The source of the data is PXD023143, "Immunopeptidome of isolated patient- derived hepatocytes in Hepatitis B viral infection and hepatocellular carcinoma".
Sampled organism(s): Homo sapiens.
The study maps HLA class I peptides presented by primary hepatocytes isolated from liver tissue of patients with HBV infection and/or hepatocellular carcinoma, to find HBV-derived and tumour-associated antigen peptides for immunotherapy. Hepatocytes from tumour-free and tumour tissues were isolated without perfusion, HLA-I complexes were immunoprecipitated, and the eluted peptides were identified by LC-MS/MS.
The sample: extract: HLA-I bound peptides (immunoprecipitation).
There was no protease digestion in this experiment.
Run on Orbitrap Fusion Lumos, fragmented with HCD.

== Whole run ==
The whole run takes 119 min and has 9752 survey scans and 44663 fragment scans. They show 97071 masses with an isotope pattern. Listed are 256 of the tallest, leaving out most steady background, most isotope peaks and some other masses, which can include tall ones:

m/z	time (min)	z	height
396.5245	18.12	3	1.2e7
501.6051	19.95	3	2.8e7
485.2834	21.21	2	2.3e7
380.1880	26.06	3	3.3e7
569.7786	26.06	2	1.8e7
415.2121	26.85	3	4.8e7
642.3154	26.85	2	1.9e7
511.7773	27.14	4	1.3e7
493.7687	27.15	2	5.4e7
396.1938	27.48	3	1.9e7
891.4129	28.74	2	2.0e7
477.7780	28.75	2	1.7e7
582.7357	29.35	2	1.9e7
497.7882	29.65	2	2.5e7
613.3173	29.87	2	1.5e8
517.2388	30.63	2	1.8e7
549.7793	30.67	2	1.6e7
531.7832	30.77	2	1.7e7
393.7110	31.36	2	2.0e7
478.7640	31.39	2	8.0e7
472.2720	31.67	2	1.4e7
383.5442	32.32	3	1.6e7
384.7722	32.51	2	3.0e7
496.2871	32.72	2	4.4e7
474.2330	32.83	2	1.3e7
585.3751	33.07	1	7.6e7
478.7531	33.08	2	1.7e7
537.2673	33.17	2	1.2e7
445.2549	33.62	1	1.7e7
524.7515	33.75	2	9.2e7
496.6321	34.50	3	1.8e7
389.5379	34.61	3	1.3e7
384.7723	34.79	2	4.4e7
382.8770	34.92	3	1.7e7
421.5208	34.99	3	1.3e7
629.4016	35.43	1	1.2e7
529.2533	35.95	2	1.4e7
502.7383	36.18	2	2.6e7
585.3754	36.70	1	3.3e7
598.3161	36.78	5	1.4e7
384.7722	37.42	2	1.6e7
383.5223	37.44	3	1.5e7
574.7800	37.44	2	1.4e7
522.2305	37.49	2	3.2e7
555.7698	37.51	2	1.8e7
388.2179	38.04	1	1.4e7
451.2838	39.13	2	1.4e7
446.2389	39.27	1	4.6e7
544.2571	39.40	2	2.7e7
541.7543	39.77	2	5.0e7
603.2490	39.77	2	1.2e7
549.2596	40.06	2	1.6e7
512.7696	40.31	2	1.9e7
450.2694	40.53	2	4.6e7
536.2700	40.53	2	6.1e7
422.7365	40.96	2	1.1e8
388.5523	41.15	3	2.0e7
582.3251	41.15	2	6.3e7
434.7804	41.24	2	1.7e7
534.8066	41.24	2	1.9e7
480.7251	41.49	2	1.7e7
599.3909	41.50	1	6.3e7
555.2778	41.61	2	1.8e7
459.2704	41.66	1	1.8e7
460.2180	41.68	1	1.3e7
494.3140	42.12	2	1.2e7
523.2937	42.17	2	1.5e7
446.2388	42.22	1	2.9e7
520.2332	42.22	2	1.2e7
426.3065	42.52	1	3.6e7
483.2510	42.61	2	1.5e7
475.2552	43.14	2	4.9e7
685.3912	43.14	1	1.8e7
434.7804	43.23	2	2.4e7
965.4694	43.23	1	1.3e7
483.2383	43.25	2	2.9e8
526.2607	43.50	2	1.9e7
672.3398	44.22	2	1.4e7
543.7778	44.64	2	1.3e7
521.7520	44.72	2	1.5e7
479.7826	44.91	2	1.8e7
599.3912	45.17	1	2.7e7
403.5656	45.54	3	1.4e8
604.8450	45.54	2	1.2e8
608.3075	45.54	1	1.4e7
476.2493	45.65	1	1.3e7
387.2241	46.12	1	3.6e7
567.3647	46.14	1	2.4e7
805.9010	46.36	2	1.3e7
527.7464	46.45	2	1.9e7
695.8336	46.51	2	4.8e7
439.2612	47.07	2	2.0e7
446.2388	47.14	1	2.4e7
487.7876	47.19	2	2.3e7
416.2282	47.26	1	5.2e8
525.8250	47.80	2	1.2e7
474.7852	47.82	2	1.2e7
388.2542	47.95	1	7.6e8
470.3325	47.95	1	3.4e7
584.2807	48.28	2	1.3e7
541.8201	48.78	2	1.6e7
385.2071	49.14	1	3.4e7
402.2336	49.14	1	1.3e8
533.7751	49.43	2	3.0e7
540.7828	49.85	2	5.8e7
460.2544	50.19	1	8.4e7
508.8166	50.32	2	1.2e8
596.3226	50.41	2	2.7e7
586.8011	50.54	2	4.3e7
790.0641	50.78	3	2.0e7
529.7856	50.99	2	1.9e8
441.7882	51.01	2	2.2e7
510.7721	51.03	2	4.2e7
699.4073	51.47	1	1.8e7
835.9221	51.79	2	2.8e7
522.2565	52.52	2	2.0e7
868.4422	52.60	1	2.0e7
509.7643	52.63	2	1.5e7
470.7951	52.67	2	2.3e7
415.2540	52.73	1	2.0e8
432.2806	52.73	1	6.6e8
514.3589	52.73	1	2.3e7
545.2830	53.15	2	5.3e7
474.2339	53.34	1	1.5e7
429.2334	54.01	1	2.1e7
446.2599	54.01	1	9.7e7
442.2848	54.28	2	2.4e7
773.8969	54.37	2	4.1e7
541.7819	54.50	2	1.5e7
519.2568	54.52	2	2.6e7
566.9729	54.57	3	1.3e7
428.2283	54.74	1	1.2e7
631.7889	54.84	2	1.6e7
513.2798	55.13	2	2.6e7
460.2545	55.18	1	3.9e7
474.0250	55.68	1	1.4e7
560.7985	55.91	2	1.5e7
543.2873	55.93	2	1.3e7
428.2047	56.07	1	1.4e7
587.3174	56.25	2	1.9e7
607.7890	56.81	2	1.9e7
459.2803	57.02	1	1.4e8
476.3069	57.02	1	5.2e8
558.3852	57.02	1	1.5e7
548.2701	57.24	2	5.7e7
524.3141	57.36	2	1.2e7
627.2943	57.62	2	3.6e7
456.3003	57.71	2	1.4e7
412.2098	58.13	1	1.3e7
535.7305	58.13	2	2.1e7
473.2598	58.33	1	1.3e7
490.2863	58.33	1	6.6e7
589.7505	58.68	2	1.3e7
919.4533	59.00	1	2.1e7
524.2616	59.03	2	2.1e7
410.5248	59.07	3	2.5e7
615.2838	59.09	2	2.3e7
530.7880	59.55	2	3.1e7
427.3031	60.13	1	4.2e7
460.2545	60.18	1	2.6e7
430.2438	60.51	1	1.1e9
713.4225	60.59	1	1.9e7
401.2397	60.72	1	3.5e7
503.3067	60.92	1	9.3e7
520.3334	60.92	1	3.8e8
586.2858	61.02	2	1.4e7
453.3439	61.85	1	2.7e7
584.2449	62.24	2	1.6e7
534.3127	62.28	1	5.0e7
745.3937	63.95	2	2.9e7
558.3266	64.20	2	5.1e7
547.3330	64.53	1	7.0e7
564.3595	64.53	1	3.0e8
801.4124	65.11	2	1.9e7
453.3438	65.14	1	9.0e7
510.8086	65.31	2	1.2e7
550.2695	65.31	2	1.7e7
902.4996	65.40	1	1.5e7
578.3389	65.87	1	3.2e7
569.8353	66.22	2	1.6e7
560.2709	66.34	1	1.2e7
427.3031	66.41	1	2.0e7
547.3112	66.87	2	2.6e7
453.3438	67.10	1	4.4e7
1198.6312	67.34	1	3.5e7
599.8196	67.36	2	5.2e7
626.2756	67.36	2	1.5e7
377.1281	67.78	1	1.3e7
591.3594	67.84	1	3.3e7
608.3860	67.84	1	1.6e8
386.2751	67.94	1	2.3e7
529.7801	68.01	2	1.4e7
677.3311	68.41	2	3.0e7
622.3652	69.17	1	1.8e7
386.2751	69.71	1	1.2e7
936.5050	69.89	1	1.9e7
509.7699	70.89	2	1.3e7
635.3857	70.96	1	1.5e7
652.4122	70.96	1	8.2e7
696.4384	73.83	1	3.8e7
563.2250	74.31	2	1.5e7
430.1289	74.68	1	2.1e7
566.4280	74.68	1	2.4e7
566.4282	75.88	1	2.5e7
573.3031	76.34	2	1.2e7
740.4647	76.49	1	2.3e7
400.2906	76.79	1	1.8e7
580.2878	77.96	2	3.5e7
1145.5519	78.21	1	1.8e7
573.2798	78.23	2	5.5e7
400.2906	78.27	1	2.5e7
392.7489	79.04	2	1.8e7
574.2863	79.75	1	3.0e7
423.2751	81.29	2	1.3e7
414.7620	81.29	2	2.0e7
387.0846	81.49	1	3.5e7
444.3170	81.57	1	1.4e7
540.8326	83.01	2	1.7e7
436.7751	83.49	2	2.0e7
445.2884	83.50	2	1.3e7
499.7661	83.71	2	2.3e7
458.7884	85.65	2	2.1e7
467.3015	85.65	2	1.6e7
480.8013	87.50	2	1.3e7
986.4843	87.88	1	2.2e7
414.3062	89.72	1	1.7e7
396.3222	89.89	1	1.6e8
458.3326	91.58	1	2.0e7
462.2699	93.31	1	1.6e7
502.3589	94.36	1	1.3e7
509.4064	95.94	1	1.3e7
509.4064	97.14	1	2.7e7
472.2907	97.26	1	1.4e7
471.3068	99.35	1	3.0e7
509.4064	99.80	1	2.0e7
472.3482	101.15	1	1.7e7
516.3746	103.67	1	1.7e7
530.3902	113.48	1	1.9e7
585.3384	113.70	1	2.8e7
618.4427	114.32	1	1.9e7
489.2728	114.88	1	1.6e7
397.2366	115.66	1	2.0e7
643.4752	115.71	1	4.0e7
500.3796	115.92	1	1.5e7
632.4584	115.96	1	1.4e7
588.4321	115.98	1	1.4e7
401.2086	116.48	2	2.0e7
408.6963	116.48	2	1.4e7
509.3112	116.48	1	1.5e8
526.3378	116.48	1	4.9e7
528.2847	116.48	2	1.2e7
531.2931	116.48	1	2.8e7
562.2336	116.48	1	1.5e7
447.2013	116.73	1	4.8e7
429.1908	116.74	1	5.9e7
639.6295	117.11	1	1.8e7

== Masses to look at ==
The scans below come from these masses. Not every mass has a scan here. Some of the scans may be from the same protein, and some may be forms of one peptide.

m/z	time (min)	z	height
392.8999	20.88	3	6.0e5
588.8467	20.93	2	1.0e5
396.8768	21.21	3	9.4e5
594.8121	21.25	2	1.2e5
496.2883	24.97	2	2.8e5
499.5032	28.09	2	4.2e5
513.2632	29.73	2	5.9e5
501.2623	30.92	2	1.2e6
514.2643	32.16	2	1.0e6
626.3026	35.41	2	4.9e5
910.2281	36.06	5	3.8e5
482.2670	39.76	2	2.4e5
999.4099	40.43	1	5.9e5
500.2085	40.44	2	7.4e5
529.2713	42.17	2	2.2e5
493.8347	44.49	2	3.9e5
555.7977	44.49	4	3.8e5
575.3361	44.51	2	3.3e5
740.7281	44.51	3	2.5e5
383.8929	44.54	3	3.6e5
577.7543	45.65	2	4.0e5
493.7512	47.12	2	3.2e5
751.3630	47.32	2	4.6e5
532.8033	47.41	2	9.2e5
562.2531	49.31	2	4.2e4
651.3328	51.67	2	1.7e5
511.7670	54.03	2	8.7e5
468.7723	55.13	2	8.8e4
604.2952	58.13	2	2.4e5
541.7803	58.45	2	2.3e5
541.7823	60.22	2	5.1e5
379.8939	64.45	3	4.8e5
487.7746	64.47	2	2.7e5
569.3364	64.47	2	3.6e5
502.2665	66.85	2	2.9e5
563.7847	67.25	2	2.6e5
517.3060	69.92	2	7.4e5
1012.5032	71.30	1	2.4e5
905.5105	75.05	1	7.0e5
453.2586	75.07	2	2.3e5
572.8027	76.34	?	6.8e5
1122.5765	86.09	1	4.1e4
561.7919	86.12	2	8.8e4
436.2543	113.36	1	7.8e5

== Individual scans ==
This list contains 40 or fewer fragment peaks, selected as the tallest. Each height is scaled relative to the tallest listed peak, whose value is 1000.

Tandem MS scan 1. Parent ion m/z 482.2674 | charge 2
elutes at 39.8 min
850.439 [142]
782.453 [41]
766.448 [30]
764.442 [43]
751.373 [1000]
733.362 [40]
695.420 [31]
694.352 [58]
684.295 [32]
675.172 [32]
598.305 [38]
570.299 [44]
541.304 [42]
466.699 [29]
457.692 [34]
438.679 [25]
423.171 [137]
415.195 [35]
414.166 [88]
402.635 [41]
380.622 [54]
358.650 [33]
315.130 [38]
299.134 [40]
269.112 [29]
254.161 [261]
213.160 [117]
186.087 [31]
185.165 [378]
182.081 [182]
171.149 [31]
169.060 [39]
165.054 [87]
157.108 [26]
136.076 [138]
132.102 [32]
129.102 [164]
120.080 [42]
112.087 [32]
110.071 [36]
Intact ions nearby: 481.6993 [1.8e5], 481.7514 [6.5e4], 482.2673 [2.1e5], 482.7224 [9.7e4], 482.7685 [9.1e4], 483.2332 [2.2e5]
ID: LVGPRATSY (0.95)
Source protein: Leukemia inhibitory factor receptor (LIFR, P42702)
Peak assignments:
Imm-R-NH3 112.087
Imm-Y 136.076
y1 182.081
a2 185.165
b2 213.160
int(PR) 254.161
y2 269.112
y6 694.352
b7 695.420
y7-H2O 733.362
y7 751.373
b8-H2O 764.442
b8 782.453
y8 850.439

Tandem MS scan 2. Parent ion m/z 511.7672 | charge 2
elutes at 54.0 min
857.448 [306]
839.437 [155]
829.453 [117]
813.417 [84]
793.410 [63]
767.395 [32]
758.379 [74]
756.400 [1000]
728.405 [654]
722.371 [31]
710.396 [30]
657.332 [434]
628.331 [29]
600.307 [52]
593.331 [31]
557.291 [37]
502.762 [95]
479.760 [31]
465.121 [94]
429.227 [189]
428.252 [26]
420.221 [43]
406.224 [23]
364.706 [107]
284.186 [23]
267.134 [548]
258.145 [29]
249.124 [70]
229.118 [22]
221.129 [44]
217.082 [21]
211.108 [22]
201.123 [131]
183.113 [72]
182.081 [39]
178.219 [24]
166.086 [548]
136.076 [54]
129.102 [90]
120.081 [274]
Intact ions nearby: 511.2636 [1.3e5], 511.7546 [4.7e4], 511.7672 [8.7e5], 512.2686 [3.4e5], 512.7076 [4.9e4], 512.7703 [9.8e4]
ID: GLRDASGVTF (0.90)
Source protein: Immunoglobulin heavy constant alpha 1 (IGHA1, P01876)
Peak assignments:
Imm-F 120.081
y1 166.086
int(VT-H2O) 183.113
int(VT) 201.123
y2-H2O 249.124
int(GVT) 258.145
y2 267.134
b9-H2O^2 420.221
b9^2 429.227
precursor-H2O^2 502.762
b6 600.307
b7 657.332
a8 728.405
b8 756.400
a9 829.453
b9-H2O 839.437
b9 857.448

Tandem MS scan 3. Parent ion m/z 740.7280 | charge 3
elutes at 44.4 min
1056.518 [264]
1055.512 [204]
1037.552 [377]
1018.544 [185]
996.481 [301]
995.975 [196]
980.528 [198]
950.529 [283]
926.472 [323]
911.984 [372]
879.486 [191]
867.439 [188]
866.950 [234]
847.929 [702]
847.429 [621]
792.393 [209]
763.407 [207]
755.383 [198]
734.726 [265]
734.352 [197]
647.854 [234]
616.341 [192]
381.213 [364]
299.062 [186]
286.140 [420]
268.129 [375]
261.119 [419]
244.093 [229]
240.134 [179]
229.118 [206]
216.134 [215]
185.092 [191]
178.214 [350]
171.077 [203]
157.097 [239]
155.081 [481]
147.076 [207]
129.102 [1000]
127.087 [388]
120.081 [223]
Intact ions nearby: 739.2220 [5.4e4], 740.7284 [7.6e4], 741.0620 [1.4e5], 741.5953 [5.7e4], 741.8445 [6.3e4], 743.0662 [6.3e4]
ID: SPTIKPSPAASKEYFQKVNQ (0.99)
Source protein: Thioredoxin-dependent peroxide reductase, mitochondrial (PRDX3, P30048)
Peak assignments:
Imm-F 120.081
y1 147.076
a2 157.097
b2 185.092
int(SK) 216.134
int(PAA) 240.134
y2-NH3 244.093
y2 261.119
b3-H2O 268.129
b3 286.140
b4-H2O 381.213
y5 616.341
b13^2 647.854
precursor-H2O^3 734.726
y13^2 755.383
y6 763.407
y15^2 847.429
y15^2 isotope 847.929
b16^2 866.950
b9 879.486
y7 926.472
b10 950.529
b18^2 980.528
y18^2 1018.544
b11 1037.552
y8 1055.512
y8 isotope 1056.518

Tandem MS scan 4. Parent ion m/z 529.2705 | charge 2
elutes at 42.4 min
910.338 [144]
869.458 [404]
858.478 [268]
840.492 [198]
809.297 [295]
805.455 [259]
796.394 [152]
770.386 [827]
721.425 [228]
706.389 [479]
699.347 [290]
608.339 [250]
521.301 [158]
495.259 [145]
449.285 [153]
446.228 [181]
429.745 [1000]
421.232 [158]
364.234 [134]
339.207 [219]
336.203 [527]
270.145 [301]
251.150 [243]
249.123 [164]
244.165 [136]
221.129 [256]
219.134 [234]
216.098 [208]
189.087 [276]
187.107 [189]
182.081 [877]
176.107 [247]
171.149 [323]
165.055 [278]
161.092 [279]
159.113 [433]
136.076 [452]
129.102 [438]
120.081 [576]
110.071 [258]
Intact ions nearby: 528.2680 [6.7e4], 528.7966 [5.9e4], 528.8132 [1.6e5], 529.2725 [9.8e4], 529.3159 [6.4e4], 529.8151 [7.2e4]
ID: TSVAM[Oxidation]RTLY (0.99)
Source protein: Placenta-specific gene 8 protein (PLAC8, Q9NZF1)
Peak assignments:
Imm-Y 136.076
a2 161.092
y1 182.081
b2 189.087
b3-H2O 270.145
y5 699.347
y6-CH4SO 706.389
y6 770.386
y7-CH4SO 805.455
y7 869.458
Probable co-eluting peptide: VVHLIKNAY (2+, m/z 528.81): b3 336.203, b4 449.285, y4 495.259, y5 608.339, y6 721.425, y7 858.478

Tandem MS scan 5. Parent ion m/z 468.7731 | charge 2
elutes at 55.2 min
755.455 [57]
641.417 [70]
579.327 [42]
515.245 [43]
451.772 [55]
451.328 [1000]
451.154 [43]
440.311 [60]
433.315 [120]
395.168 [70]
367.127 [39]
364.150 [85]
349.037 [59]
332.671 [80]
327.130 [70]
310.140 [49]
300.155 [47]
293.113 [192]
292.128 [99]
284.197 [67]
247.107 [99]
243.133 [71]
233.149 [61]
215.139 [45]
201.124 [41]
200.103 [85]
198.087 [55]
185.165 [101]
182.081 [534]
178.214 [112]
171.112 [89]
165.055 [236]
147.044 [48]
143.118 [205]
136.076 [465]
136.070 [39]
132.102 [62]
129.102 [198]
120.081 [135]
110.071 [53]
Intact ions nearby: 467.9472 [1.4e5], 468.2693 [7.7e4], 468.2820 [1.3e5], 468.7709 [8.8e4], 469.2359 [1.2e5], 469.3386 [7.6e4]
ID: not identified

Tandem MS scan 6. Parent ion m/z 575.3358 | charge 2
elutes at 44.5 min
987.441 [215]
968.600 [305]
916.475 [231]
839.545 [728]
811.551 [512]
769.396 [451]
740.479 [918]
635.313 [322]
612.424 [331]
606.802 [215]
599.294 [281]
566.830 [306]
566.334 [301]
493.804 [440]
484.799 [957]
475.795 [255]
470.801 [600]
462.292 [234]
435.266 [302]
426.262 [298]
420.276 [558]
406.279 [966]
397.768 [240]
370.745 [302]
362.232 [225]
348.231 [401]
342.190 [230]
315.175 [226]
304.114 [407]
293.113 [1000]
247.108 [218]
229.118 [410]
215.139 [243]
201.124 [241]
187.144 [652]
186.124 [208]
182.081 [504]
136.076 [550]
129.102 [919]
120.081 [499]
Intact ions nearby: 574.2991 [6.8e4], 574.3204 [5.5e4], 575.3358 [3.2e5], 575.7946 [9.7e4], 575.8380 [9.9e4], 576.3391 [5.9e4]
ID: TLRKIQVEY (0.99)
Source protein: Phosphatidylinositol 4-phosphate 3-kinase C2 domain-containing subunit alpha (PIK3C2A, O00443)
Peak assignments:
Imm-Y 136.076
y1 182.081
a2 187.144
int(VE-CO) 201.124
b2 215.139
int(VE) 229.118
y2-H2O 293.113
b6-NH3^2 362.232
b6^2 370.745
b7^2 420.276
b8-H2O^2 475.795
b8^2 484.799
precursor-H2O^2 566.334
precursor-NH3^2 566.830
b5 612.424
b6 740.479
a7 811.551
b7 839.545
b8 968.600

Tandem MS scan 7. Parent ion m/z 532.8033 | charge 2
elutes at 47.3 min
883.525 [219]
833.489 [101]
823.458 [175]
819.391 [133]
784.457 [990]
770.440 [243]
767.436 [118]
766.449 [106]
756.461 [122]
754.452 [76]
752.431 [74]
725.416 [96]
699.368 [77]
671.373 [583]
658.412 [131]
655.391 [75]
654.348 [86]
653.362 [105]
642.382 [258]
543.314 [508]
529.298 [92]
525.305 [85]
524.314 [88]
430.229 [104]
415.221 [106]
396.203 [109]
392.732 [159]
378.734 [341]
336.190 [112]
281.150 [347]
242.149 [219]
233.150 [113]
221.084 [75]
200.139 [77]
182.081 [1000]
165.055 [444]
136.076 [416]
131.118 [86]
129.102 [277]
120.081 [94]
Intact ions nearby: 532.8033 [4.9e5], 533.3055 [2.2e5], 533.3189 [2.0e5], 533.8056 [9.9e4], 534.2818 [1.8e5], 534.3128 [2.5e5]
ID: IQKTAEIVY (0.98)
Source protein: Dual E2 ubiquitin-conjugating enzyme/E3 ubiquitin-protein ligase BIRC6 (BIRC6, Q9NR09)
Peak assignments:
Imm-Y 136.076
y1 182.081
b2 242.149
y2 281.150
b6^2 336.190
b7^2 392.732
int(TAEI) 415.221
int(KTAE) 430.229
b5-H2O 524.314
b5-NH3 525.305
b6-H2O 653.362
b6-NH3 654.348
b6 671.373
a7 756.461
b7-H2O 766.449
b7-NH3 767.436
b7 784.457
y7 823.458
b8 883.525

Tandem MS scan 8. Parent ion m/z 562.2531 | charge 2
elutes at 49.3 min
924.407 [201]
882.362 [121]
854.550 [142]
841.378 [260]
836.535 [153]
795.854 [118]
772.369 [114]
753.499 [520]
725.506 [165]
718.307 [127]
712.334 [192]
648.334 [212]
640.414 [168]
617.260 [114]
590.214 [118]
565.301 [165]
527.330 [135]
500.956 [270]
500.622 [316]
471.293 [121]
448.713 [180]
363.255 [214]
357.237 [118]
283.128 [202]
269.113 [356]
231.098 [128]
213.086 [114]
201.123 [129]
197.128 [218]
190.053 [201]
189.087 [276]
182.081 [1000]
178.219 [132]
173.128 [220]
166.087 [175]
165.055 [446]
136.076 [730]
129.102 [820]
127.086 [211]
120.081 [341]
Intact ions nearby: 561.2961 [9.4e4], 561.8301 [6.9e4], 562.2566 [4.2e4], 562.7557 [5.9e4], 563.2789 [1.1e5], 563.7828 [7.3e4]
ID: [Gln->pyro-Glu]-QIKPDM[Oxidation]ETY (0.99)
Source protein: Pre-mRNA-splicing factor SYF2 (SYF2, O95926)
Peak assignments:
Imm-Y 136.076
y1 182.081
a2 197.128
y2 283.128
b5 565.301
int(PDM[Oxidation]ET) 590.214
b6-CH4SO 648.334
b6 712.334
b7 841.378
y7-NH3 882.362
b8-H2O 924.407

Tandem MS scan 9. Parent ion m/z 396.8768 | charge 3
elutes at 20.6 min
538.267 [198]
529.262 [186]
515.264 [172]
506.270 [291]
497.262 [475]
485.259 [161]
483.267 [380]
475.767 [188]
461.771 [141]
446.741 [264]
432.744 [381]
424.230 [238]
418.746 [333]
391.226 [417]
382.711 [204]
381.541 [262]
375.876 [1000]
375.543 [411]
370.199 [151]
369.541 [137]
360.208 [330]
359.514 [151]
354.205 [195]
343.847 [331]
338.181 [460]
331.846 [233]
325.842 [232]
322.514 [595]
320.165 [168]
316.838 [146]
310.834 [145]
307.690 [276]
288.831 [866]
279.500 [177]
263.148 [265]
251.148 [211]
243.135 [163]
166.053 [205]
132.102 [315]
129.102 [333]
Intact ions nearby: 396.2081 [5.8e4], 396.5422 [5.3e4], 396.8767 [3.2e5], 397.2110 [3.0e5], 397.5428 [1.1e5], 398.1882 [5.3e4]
ID: RPRDKQM[Oxidation]EL (0.90)
Source protein: Protein HTATIP2 (HTATIP2, Q9BUP3)
Peak assignments:
y1 132.102
y2-H2O 243.135
b4^2 263.148
precursor-CH4SO^3 375.543
b6-NH3^2 382.711
b6^2 391.226
b8^2 529.262

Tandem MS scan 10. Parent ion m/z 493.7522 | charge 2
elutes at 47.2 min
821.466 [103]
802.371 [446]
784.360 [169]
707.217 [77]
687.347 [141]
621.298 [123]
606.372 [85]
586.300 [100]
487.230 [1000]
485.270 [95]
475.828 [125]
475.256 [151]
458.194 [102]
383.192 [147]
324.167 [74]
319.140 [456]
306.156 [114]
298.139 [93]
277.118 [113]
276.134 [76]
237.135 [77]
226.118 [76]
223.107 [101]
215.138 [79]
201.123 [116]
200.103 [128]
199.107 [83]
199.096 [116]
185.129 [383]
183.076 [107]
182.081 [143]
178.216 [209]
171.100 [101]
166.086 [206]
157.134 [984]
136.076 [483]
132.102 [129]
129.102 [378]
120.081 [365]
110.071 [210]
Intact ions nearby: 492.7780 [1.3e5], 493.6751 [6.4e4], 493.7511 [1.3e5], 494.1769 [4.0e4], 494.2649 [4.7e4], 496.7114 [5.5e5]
ID: ALDTVPAHY (0.99)
Source protein: 6-phosphofructo-2-kinase/fructose-2,6-bisphosphatase 1 (PFKFB1, P16118)
Peak assignments:
Imm-H 110.071
Imm-Y 136.076
a2 157.134
y1 182.081
b2 185.129
int(TV) 201.123
int(PAH) 306.156
y2 319.140
b4-H2O 383.192
y4 487.230
y5 586.300
y6 687.347
y7-H2O 784.360
y7 802.371

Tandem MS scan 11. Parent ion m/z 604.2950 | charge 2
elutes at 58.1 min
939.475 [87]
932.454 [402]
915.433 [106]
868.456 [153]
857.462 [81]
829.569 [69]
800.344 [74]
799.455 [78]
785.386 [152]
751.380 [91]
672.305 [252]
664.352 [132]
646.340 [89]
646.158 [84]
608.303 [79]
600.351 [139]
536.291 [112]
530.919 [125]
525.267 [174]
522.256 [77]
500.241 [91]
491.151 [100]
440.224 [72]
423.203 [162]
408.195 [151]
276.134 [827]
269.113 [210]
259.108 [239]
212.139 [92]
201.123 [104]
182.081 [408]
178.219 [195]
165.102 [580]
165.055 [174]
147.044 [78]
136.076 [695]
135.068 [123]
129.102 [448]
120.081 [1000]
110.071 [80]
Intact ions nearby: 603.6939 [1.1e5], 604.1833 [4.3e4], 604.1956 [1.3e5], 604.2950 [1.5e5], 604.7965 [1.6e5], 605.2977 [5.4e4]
ID: FQFIM[Oxidation]KQSY (0.99)
Source protein: Piezo-type mechanosensitive ion channel component 2 (PIEZO2, Q9H5I5)
Peak assignments:
Imm-F 120.081
Imm-Y 136.076
y1 182.081
b2-NH3 259.108
y2 269.113
b2 276.134
int(FIM[Oxidation]) 408.195
b3 423.203
y4 525.267
b4 536.291
y5-CH4SO 608.303
y5 672.305
y6 785.386
y7-CH4SO 868.456
y7-NH3 915.433
y7 932.454
b7 939.475

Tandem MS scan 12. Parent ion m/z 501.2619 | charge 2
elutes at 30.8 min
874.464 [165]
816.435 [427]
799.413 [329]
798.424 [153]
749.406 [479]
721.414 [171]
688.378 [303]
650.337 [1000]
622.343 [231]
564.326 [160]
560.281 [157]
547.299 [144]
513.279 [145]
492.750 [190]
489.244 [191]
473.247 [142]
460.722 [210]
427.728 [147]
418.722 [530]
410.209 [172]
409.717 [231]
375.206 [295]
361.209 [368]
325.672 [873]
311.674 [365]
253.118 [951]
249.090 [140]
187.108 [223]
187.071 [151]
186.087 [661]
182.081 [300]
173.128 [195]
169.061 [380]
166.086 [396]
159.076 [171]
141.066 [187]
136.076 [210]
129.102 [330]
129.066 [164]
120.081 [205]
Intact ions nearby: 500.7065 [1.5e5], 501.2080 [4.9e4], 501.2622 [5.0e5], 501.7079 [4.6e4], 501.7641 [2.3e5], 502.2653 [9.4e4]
ID: GQQKAHVSF (0.99)
Source protein: Inter-alpha-trypsin inhibitor heavy chain H2 (ITIH2, P19823)
Peak assignments:
Imm-F 120.081
y1 166.086
b2-NH3 169.061
b2 186.087
int(VS) 187.108
y2 253.118
b6^2 325.672
b7^2 375.206
b8-H2O^2 409.717
b8-NH3^2 410.209
b8^2 418.722
y4 489.244
precursor-NH3^2 492.750
b5 513.279
y5 560.281
a6 622.343
b6 650.337
y6 688.378
a7 721.414
b7 749.406
y7-H2O 798.424
y7-NH3 799.413
y7 816.435

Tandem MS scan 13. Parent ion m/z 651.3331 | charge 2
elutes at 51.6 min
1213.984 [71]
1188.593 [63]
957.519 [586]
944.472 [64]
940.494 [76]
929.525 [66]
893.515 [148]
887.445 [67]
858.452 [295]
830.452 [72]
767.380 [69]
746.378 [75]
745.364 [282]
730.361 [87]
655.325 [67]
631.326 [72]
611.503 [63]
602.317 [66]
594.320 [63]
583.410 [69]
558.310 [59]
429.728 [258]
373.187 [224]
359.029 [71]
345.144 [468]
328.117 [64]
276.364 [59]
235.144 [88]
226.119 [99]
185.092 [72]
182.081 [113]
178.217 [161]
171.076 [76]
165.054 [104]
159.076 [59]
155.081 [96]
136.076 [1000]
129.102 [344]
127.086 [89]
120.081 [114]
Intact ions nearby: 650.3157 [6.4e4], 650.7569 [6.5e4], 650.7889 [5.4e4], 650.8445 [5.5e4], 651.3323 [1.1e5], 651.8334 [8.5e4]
ID: KVM[Oxidation]QQNLVYY (0.99)
Source protein: Cartilage-associated protein (CRTAP, O75718)
Peak assignments:
Imm-Y 136.076
y1 182.081
y2 345.144
b6^2 373.187
b7^2 429.728
b5 631.326
b6 745.364
a7 830.452
b7 858.452
b8-CH4SO 893.515
a8 929.525
b8-NH3 940.494
b8 957.519

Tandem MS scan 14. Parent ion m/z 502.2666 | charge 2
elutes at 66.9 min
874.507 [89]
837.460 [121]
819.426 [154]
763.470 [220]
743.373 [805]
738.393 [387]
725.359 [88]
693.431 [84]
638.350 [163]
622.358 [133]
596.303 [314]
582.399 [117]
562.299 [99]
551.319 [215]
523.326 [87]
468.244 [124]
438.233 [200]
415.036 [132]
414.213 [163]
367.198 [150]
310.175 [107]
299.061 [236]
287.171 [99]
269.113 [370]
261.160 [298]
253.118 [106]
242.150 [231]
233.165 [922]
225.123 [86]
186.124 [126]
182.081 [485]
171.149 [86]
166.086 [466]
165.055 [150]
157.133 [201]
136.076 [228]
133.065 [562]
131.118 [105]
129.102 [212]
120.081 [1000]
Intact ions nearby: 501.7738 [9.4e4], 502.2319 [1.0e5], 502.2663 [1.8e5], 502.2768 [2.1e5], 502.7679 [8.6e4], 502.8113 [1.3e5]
ID: FLFGATGKY (0.99)
Source protein: Amine oxidase [copper-containing] 3 (AOC3, Q16853)
Peak assignments:
Imm-F 120.081
Imm-Y 136.076
y1 182.081
int(GK) 186.124
a2 233.165
b2 261.160
int(TGK) 287.171
y2 310.175
y3 367.198
y4 468.244
y6 596.303
y7-H2O 725.359
y7 743.373

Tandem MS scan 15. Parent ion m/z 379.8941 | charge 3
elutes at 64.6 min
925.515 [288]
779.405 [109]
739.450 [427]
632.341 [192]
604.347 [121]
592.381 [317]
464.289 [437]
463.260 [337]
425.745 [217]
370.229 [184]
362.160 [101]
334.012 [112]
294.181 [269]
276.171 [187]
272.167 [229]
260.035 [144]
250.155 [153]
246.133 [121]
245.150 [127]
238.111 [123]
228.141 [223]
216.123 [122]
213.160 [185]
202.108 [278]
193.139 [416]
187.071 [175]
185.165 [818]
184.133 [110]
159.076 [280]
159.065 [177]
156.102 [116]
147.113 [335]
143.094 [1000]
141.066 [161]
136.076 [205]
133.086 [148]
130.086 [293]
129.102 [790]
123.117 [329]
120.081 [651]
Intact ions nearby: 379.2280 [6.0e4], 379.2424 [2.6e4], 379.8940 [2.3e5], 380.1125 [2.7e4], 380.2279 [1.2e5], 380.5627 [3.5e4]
ID: VIGEFKGLFK (0.99)
Source protein: Dysferlin (DYSF, O75923)
Peak assignments:
Imm-F 120.081
y1-H2O 129.102
y1-NH3 130.086
y1 147.113
int(GE-CO) 159.076
a2 185.165
int(GE) 187.071
b2 213.160
y2-H2O 276.171
y2 294.181
y6^2 370.229
y7-H2O^2 425.745
y8^2 463.260
y4 464.289
y5 592.381
y6 739.450
y8 925.515

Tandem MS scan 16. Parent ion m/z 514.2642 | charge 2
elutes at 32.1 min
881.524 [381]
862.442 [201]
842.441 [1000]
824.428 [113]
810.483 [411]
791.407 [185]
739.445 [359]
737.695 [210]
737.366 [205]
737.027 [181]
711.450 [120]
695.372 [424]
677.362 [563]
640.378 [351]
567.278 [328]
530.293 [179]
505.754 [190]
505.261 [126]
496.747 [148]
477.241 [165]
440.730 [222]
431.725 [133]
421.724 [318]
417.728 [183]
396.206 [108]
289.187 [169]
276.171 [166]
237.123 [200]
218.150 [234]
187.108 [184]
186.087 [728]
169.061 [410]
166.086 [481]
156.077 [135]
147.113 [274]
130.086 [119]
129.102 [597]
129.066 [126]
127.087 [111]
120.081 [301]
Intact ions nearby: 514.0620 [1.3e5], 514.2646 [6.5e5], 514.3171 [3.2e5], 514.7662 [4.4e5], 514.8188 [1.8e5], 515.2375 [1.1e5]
ID: GQFKKSDAF (0.99)
Source protein: Cytochrome P450 2A6 (CYP2A6, P11509) (or a close relative)
Peak assignments:
Imm-F 120.081
y1 166.086
b2-NH3 169.061
b2 186.087
y2 237.123
int(FK) 276.171
b7^2 396.206
y7^2 421.724
b8^2 431.725
y8-NH3^2 477.241
precursor-H2O^2 505.261
precursor-NH3^2 505.754
y5 567.278
y6-H2O 677.362
y6 695.372
b7 791.407
y7-H2O 824.428
y7 842.441
b8 862.442

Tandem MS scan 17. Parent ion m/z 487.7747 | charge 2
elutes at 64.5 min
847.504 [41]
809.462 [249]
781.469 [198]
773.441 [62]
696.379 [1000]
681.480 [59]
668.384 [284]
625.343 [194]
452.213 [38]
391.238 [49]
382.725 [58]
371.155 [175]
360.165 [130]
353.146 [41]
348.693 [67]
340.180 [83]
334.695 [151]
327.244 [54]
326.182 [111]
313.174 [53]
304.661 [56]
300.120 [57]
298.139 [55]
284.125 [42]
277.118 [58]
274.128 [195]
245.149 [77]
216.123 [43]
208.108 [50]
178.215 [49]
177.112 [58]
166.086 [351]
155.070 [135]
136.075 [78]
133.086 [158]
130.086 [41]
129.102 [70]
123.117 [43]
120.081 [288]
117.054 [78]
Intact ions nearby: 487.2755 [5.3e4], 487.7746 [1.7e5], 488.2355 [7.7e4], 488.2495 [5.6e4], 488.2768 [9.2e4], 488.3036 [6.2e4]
ID: SLGRNPALF (0.65)
Source protein: Cytochrome P450 11B1, mitochondrial (CYP11B1, P15538), if the peptide is right
Peak assignments:
Imm-F 120.081
y1 166.086
b6-NH3^2 304.661
b6^2 313.174
b7-NH3^2 340.180
b7^2 348.693
b6 625.343
a7 668.384
b7 696.379
a8 781.469
b8 809.462

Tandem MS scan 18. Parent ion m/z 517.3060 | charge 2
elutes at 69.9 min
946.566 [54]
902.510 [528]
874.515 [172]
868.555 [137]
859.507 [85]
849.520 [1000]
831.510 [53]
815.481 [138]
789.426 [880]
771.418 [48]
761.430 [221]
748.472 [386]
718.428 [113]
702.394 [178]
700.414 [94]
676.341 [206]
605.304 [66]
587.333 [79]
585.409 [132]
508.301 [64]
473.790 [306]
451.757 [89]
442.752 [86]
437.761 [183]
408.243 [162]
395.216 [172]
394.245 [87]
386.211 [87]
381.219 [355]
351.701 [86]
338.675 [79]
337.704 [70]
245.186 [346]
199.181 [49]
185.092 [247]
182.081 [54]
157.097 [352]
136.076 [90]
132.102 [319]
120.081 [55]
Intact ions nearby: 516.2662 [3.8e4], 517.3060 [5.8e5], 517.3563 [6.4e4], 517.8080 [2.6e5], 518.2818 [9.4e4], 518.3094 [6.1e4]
ID: SPTYRALLL (0.99)
Source protein: Regulator of G-protein signaling 19 (RGS19, P49795)
Peak assignments:
y1 132.102
Imm-Y 136.076
a2 157.097
b2 185.092
y2 245.186
b6^2 338.675
b7-H2O^2 386.211
b7^2 395.216
b8-H2O^2 442.752
b8^2 451.757
y8^2 473.790
precursor-H2O^2 508.301
y5 585.409
b5 605.304
b6 676.341
int(PTYRAL) 702.394
y6 748.472
a7 761.430
b7-H2O 771.418
b7 789.426
y7-H2O 831.510
y7 849.520
a8 874.515
b8 902.510
y8 946.566

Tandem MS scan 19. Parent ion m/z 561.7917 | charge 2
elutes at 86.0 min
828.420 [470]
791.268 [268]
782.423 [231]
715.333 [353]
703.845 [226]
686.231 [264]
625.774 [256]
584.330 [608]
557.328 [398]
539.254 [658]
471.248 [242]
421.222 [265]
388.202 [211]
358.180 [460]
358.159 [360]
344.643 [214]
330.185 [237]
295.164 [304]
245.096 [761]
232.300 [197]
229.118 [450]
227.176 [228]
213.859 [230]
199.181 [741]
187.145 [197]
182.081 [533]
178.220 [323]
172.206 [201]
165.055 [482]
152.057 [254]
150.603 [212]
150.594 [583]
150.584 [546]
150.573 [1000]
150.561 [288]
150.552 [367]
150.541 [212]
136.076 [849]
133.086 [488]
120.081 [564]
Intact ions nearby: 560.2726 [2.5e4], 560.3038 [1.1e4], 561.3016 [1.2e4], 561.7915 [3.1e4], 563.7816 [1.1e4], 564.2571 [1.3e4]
ID: LLDELPM[Oxidation]IY (0.99)
Source protein: Alkaline ceramidase 3 (ACER3, Q9NUN7)
Peak assignments:
Imm-Y 136.076
y1 182.081
a2 199.181
b2 227.176
y2 295.164
int(LDE) 358.159
int(LPM[Oxidation]) 358.180
b4 471.248
y4 539.254
b5 584.330
b7 828.420

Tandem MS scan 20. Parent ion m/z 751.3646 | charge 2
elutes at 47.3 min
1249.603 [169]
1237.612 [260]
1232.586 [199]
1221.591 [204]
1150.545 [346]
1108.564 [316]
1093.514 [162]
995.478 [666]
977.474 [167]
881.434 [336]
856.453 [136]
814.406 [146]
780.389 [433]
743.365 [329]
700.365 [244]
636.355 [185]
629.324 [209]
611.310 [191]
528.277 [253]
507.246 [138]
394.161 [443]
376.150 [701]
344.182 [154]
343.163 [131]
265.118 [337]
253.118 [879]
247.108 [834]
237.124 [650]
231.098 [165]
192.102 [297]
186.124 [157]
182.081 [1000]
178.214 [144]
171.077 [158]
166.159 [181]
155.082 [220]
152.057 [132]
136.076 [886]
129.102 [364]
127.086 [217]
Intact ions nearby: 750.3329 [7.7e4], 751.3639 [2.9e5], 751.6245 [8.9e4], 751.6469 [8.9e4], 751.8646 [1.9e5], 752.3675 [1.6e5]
ID: YTELNTGKGEGVAY (0.99)
Source protein: Dysferlin (DYSF, O75923)
Peak assignments:
Imm-Y 136.076
y1 182.081
int(GK) 186.124
int(TE) 231.098
a2 237.124
b2-H2O 247.108
y2 253.118
b2 265.118
int(GEGV) 343.163
int(TEL) 344.182
b3-H2O 376.150
b3 394.161
b4 507.246
y8 780.389
y9 881.434
y10-H2O 977.474
y10 995.478
b10 1093.514
y11 1108.564
b11 1150.545
b12-NH3 1232.586
y12 1237.612
b12 1249.603

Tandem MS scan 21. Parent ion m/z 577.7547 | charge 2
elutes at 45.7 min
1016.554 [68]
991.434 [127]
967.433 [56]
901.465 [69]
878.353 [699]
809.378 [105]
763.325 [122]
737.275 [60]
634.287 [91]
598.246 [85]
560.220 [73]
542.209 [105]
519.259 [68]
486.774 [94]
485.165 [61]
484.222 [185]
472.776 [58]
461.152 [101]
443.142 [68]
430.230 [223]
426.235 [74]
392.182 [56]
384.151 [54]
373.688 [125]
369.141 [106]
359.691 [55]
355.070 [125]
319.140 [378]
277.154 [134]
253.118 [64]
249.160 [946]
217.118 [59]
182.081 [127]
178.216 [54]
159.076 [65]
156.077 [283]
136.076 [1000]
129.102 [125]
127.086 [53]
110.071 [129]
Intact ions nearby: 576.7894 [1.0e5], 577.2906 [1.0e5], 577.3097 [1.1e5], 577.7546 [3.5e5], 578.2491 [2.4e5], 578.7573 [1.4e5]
ID: YLDEDTVYH (0.99)
Source protein: S-adenosylmethionine synthase isoform type-1 (MAT1A, Q00266)
Peak assignments:
Imm-H 110.071
Imm-Y 136.076
y1 156.077
a2 249.160
b2 277.154
y2 319.140
b3 392.182
int(DEDT) 461.152
y4 519.259
y5 634.287
y6 763.325
y7 878.353
y8 991.434

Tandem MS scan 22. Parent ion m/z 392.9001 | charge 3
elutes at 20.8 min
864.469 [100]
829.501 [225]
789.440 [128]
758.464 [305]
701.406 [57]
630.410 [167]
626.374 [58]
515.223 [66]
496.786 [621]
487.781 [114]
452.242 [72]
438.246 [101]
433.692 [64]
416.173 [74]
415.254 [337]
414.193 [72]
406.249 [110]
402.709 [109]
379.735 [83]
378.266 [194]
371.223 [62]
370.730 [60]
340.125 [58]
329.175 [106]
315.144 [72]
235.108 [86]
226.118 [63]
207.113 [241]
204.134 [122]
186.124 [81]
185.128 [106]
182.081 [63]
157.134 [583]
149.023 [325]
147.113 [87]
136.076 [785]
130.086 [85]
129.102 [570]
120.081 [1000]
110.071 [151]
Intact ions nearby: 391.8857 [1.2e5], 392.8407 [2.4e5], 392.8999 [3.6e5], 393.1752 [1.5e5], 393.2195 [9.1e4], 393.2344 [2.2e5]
ID: ALYAQARAKGK (0.99)
Source protein: Inter-alpha-trypsin inhibitor heavy chain H2 (ITIH2, P19823)
Peak assignments:
y1-H2O 129.102
y1-NH3 130.086
Imm-Y 136.076
y1 147.113
a2 157.134
b2 185.128
y2-H2O 186.124
y2 204.134
int(YA-CO) 207.113
int(YA) 235.108
y7-NH3^2 371.223
y7^2 379.735
y8^2 415.254
y9^2 496.786
y6 630.410
y7 758.464
y8 829.501

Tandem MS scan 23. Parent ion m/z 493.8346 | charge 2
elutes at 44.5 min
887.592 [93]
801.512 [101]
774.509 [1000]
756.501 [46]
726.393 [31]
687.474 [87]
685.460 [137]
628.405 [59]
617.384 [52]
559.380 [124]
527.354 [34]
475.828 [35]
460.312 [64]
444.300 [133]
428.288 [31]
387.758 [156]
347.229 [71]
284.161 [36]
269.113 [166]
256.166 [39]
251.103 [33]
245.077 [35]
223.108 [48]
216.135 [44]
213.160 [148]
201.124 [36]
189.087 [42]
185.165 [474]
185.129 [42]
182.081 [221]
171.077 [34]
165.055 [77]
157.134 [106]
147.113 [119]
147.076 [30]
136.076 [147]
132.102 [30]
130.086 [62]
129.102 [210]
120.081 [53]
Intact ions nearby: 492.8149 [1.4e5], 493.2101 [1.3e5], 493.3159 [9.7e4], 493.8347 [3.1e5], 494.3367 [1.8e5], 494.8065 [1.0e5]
ID: VLKVLSSLK (0.60); or VLSSVKIKL (0.15)
The evidence is split between these peptides.
Peak assignments, assuming the first:
y1-H2O 129.102
y1-NH3 130.086
y1 147.113
a2 185.165
int(LS) 201.124
b2 213.160
y3 347.229
y7^2 387.758
int(KVLS) 428.288
y8^2 444.300
y6-H2O 628.405
y7-H2O 756.501
y7 774.509
y8 887.592

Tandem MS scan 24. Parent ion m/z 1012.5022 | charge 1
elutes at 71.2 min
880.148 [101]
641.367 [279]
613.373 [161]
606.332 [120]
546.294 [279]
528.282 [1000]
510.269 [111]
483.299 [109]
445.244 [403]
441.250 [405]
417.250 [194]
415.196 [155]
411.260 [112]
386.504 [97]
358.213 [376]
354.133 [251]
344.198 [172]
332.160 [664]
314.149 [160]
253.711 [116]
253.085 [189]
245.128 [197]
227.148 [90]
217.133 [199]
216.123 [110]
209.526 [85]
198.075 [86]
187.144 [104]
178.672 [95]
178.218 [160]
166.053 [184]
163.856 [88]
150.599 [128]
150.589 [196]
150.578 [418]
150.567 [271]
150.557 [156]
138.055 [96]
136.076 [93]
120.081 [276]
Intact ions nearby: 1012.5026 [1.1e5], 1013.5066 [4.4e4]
ID: SPFLTITSM[Oxidation] (0.99)
Source protein: Dolichyl-diphosphooligosaccharide--protein glycosyltransferase subunit 1 (RPN1, P04843)
Peak assignments:
Imm-F 120.081
y1 166.053
int(PF-CO) 217.133
int(PF) 245.128
y2 253.085
b3 332.160
y3 354.133
int(PFL) 358.213
a4 417.250
b4 445.244
b5-H2O 528.282
b5 546.294
b6-H2O 641.367

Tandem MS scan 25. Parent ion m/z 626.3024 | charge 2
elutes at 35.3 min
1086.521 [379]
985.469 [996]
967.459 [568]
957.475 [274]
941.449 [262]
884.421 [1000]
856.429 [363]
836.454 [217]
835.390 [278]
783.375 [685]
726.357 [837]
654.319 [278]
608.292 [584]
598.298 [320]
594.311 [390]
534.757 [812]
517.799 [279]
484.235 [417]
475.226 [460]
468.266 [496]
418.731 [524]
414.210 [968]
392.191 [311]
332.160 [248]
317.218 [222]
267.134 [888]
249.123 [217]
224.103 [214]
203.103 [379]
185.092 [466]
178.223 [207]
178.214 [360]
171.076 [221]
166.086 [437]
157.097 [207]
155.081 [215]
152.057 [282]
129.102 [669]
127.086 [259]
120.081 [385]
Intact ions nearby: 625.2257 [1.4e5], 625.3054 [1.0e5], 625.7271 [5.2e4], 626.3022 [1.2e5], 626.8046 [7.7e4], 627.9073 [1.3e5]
ID: RQEPSQGTTTF (0.99)
Source protein: Immunoglobulin heavy constant alpha 1 (IGHA1, P01876)
Peak assignments:
Imm-F 120.081
int(PS-CO) 157.097
y1 166.086
int(PS) 185.092
int(TT) 203.103
y2-H2O 249.123
y2 267.134
b7^2 392.191
b3 414.210
b9-H2O^2 484.235
b10-H2O^2 534.757
b5 598.298
b6 726.357
b7 783.375
a8 856.429
b8 884.421
a9 957.475
b9-H2O 967.459
b9 985.469
b10 1086.521

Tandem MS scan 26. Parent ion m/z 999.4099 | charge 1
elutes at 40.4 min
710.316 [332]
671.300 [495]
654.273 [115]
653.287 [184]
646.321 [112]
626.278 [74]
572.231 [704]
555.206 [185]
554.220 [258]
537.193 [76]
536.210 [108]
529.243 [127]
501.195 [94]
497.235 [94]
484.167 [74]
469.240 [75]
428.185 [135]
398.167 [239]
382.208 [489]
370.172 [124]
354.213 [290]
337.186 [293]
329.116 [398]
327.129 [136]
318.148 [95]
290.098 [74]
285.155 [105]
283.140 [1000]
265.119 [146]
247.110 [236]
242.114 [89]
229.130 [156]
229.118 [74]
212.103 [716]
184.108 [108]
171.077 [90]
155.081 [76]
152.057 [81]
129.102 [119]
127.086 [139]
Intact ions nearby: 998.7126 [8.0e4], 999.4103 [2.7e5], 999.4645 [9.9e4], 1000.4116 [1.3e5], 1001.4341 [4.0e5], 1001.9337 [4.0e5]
ID: SSDPNAVM[Oxidation]Y (0.99)
Source protein: Matrilysin (MMP7, P09237)
Peak assignments:
y2-CH4SO 265.119
int(PNA) 283.140
int(NAV) 285.155
b3 290.098
int(AVM[Oxidation]) 318.148
int(DPN) 327.129
y2 329.116
int(PNAV) 382.208
int(DPNA) 398.167
y3 428.185
b5-NH3 484.167
b5 501.195
int(PNAVM[Oxidation]) 529.243
b6-H2O 554.220
b6-NH3 555.206
b6 572.231
y6-CH4SO 646.321
b7-H2O 653.287
b7-NH3 654.273
b7 671.300
y6 710.316

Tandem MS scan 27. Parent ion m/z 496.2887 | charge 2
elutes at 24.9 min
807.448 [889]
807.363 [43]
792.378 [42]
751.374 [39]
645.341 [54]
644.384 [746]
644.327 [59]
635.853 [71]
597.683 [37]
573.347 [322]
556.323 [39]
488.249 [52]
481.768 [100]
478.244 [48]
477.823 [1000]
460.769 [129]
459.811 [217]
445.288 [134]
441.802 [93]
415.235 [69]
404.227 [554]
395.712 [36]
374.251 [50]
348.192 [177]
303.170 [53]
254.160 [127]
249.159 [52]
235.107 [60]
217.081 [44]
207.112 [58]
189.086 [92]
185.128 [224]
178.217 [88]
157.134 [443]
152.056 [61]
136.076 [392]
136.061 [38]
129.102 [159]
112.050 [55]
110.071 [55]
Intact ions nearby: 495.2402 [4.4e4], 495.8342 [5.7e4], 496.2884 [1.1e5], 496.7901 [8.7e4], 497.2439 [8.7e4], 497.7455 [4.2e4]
Against scan 22, the neutral mass is about 185.12 Da lighter. The peaks in common include that scan's b2. Moved by the same mass, divided by the ion's charge: that scan's y6 to 445.288 (y4 here), y7 to 573.347 (y5 here), y8 to 644.384 (y6 here), y9^2 to 404.227 (y7^2 here).
ID: ALYAQARAK (0.99)
Source protein: Inter-alpha-trypsin inhibitor heavy chain H2 (ITIH2, P19823)
Peak assignments:
y1-H2O 129.102
Imm-Y 136.076
a2 157.134
b2 185.128
int(YA-CO) 207.112
int(YA) 235.107
b3 348.192
y3 374.251
y7-NH3^2 395.712
y7^2 404.227
y4 445.288
y8^2 460.769
y5-NH3 556.323
y5 573.347
y6 644.384
y7 807.448

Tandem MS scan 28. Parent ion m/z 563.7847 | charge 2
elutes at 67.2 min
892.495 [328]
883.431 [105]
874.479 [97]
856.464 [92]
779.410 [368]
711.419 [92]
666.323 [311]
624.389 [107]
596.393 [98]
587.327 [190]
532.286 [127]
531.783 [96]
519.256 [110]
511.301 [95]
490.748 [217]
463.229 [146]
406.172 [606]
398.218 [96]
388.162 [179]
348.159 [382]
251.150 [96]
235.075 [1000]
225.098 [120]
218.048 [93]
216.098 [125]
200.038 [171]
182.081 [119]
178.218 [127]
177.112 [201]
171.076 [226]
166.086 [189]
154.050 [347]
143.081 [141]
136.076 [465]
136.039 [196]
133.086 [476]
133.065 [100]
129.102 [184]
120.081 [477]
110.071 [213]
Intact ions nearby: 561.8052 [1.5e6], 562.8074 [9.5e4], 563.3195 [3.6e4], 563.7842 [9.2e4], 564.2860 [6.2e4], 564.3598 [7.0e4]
ID: SM[Oxidation]IIFIHSY (0.99)
Source protein: RING finger protein 145 (RNF145, Q96MT1)
Peak assignments:
Imm-H 110.071
Imm-F 120.081
Imm-Y 136.076
b2-CH4SO 171.076
y1 182.081
int(HS) 225.098
b2 235.075
int(IH) 251.150
b3 348.159
y3-H2O 388.162
int(FIH) 398.218
y3 406.172
int(IFIH) 511.301
y4 519.256
precursor-CH4SO^2 531.783
precursor-CH4SO^2 isotope 532.286
y5 666.323
y6 779.410
y7-H2O 874.479
y7 892.495

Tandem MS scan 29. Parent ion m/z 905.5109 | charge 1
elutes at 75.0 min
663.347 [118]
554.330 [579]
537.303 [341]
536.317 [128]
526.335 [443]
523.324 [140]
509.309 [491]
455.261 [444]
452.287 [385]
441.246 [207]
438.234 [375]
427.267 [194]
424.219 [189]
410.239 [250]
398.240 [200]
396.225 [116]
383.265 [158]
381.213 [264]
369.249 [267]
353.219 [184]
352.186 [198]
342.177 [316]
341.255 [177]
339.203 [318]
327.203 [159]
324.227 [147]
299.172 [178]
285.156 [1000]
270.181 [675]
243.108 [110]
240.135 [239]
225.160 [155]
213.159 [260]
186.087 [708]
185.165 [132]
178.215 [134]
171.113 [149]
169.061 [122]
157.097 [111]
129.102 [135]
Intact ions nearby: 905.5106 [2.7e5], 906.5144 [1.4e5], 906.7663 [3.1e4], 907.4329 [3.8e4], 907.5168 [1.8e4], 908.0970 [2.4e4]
ID: GQVLGVIGY (0.99)
Source protein: Protein YIPF4 (YIPF4, Q9BSR8)
Peak assignments:
b2 186.087
int(VLG) 270.181
b3 285.156
int(GVIG) 327.203
y3 352.186
int(VLGV) 369.249
b4-NH3 381.213
int(LGVI) 383.265
b4 398.240
a5 427.267
b5-NH3 438.234
b5 455.261
a6 526.335
b6-H2O 536.317
b6-NH3 537.303
b6 554.330

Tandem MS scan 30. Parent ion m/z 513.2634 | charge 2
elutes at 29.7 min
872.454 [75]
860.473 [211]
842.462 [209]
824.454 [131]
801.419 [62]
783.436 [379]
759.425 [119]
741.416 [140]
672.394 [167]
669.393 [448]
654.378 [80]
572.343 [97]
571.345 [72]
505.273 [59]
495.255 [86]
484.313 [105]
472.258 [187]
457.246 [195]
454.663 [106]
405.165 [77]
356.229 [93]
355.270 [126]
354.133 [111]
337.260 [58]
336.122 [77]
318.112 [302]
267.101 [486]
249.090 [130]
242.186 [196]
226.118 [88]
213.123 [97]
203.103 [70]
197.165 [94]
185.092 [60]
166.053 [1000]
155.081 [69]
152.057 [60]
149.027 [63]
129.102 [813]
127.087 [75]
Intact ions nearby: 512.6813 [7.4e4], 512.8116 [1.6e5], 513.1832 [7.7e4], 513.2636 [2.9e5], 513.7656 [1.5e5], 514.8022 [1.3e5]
ID: KLIESTSTM[Oxidation] (0.99)
Source protein: SWI/SNF-related matrix-associated actin-dependent regulator of chromatin subfamily A containing DEAD/H box 1 (SMARCAD1, Q9H4L7)
Peak assignments:
y1 166.053
y2-CH4SO 203.103
b2 242.186
y2-H2O 249.090
y2 267.101
y3-H2O 336.122
b3-H2O 337.260
y3 354.133
b3 355.270
int(ESTS) 405.165
b4 484.313
b5 571.345
b6-H2O 654.378
b6 672.394
b7-H2O 741.416
b7 759.425
b8-H2O 842.462
b8 860.473

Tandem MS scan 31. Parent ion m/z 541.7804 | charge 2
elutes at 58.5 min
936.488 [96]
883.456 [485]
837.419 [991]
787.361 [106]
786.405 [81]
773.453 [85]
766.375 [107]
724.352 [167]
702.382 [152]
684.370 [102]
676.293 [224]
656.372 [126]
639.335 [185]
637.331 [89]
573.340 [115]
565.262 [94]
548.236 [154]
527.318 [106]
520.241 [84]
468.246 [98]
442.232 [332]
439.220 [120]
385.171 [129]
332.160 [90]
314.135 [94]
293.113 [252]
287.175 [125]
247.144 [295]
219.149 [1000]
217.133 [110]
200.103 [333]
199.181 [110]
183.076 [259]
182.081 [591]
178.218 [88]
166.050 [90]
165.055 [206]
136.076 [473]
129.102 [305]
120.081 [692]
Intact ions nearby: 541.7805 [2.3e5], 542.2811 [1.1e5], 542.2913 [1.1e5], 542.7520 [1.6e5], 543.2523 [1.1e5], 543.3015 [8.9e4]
ID: AQPFSLKEY (0.99)
Source protein: Glycerol-3-phosphate acyltransferase 1, mitochondrial (GPAM, Q9HCL2)
Peak assignments:
Imm-F 120.081
Imm-Y 136.076
y1 182.081
b2-NH3 183.076
b2 200.103
y2-H2O 293.113
int(PFS) 332.160
y3 439.220
y7^2 442.232
int(PFSLK) 573.340
y5 639.335
int(PFSLKE) 702.382
y6 786.405
y7 883.456

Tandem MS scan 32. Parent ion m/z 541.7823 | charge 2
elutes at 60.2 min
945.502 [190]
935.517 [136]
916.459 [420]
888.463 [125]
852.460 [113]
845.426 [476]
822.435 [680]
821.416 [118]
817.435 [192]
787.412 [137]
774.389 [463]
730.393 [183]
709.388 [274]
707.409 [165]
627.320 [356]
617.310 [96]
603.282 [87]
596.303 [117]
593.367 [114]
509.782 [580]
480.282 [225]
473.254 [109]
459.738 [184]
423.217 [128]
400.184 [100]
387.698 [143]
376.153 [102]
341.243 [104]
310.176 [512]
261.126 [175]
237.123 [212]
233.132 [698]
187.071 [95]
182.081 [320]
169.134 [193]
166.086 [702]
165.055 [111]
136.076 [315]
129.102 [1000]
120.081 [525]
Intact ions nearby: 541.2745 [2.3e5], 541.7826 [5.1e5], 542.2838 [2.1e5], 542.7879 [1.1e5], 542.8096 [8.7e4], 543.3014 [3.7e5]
ID: M[Oxidation]LDNLGLKY (0.99)
Source protein: Histamine N-methyltransferase (HNMT, P50135)
Peak assignments:
Imm-Y 136.076
y1 182.081
a2 233.132
b2 261.126
y2 310.176
b3 376.153
int(DNLG) 400.184
y4 480.282
precursor-CH4SO^2 509.782
y5 593.367
b6-CH4SO 596.303
b5 603.282
y6 707.409
b7-CH4SO 709.388
y7 822.435
y8 935.517
Probable co-eluting peptide: RQPSSAFAAF (2+, m/z 541.28): y1 166.086, y2 237.123, b6 627.320, b7 774.389, b8 845.426, b9 916.459

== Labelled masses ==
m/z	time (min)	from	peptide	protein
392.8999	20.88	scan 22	ALYAQARAKGK	ITIH2
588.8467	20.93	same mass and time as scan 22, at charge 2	ALYAQARAKGK	ITIH2
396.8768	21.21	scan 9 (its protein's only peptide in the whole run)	RPRDKQM[Oxidation]EL	HTATIP2 (rests on one peptide)
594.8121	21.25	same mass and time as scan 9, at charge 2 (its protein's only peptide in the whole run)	RPRDKQM[Oxidation]EL	HTATIP2 (rests on one peptide)
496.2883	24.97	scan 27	ALYAQARAK	ITIH2
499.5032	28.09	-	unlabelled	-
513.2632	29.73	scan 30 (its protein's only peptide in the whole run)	KLIESTSTM[Oxidation]	SMARCAD1 (rests on one peptide)
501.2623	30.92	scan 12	GQQKAHVSF	ITIH2
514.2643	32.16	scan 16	GQFKKSDAF	CYP2A6 (or a close relative)
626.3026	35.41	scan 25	RQEPSQGTTTF	IGHA1
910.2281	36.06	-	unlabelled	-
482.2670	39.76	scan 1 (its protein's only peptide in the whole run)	LVGPRATSY	LIFR (rests on one peptide)
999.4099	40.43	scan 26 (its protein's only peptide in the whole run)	SSDPNAVM[Oxidation]Y	MMP7 (rests on one peptide)
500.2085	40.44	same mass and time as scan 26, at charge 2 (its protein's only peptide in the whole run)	SSDPNAVM[Oxidation]Y	MMP7 (rests on one peptide)
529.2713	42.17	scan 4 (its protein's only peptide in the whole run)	TSVAM[Oxidation]RTLY	PLAC8 (rests on one peptide)
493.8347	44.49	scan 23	VLKVLSSLK (uncertain)	-
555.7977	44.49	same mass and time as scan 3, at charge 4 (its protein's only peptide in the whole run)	SPTIKPSPAASKEYFQKVNQ	PRDX3 (rests on one peptide)
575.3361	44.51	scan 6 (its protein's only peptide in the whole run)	TLRKIQVEY	PIK3C2A (rests on one peptide)
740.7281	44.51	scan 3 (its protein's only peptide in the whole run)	SPTIKPSPAASKEYFQKVNQ	PRDX3 (rests on one peptide)
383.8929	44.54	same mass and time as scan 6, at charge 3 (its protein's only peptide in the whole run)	TLRKIQVEY	PIK3C2A (rests on one peptide)
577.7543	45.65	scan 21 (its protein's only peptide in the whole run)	YLDEDTVYH	MAT1A (rests on one peptide)
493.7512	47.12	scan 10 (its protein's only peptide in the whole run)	ALDTVPAHY	PFKFB1 (rests on one peptide)
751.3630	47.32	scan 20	YTELNTGKGEGVAY	DYSF
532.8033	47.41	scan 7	IQKTAEIVY	BIRC6
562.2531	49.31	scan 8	[Gln->pyro-Glu]-QIKPDM[Oxidation]ETY	SYF2
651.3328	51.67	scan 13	KVM[Oxidation]QQNLVYY	CRTAP
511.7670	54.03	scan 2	GLRDASGVTF	IGHA1
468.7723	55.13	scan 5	unlabelled	-
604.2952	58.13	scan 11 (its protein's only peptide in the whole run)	FQFIM[Oxidation]KQSY	PIEZO2 (rests on one peptide)
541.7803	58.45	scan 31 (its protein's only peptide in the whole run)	AQPFSLKEY	GPAM (rests on one peptide)
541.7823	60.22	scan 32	M[Oxidation]LDNLGLKY	HNMT
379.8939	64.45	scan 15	VIGEFKGLFK	DYSF
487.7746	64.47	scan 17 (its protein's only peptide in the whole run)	SLGRNPALF (uncertain)	CYP11B1, if the peptide is right (rests on one peptide)
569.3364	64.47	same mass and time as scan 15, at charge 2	VIGEFKGLFK	DYSF
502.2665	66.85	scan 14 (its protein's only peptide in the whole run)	FLFGATGKY	AOC3 (rests on one peptide)
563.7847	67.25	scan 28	SM[Oxidation]IIFIHSY	RNF145
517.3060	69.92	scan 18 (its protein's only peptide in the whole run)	SPTYRALLL	RGS19 (rests on one peptide)
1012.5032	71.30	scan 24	SPFLTITSM[Oxidation]	RPN1
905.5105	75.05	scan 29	GQVLGVIGY	YIPF4
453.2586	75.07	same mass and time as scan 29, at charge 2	GQVLGVIGY	YIPF4
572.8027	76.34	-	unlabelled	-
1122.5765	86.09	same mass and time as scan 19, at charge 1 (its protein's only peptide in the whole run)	LLDELPM[Oxidation]IY	ACER3 (rests on one peptide)
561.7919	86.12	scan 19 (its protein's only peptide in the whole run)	LLDELPM[Oxidation]IY	ACER3 (rests on one peptide)
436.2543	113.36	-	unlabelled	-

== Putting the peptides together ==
- Scans 2 and 25: 2 peptides of Immunoglobulin heavy constant alpha 1 (IGHA1, P01876). These scans cover residues 151-160 and 282-292 of its 398 residues.
- Scans 12, 22 and 27: 3 peptides of Inter-alpha-trypsin inhibitor heavy chain H2 (ITIH2, P19823). These scans cover residues 140-150 and 243-251 of its 946 residues.
- Scans 15 and 20: 2 peptides of Dysferlin (DYSF, O75923). These scans cover residues 539-552 and 1541-1550 of its 2080 residues.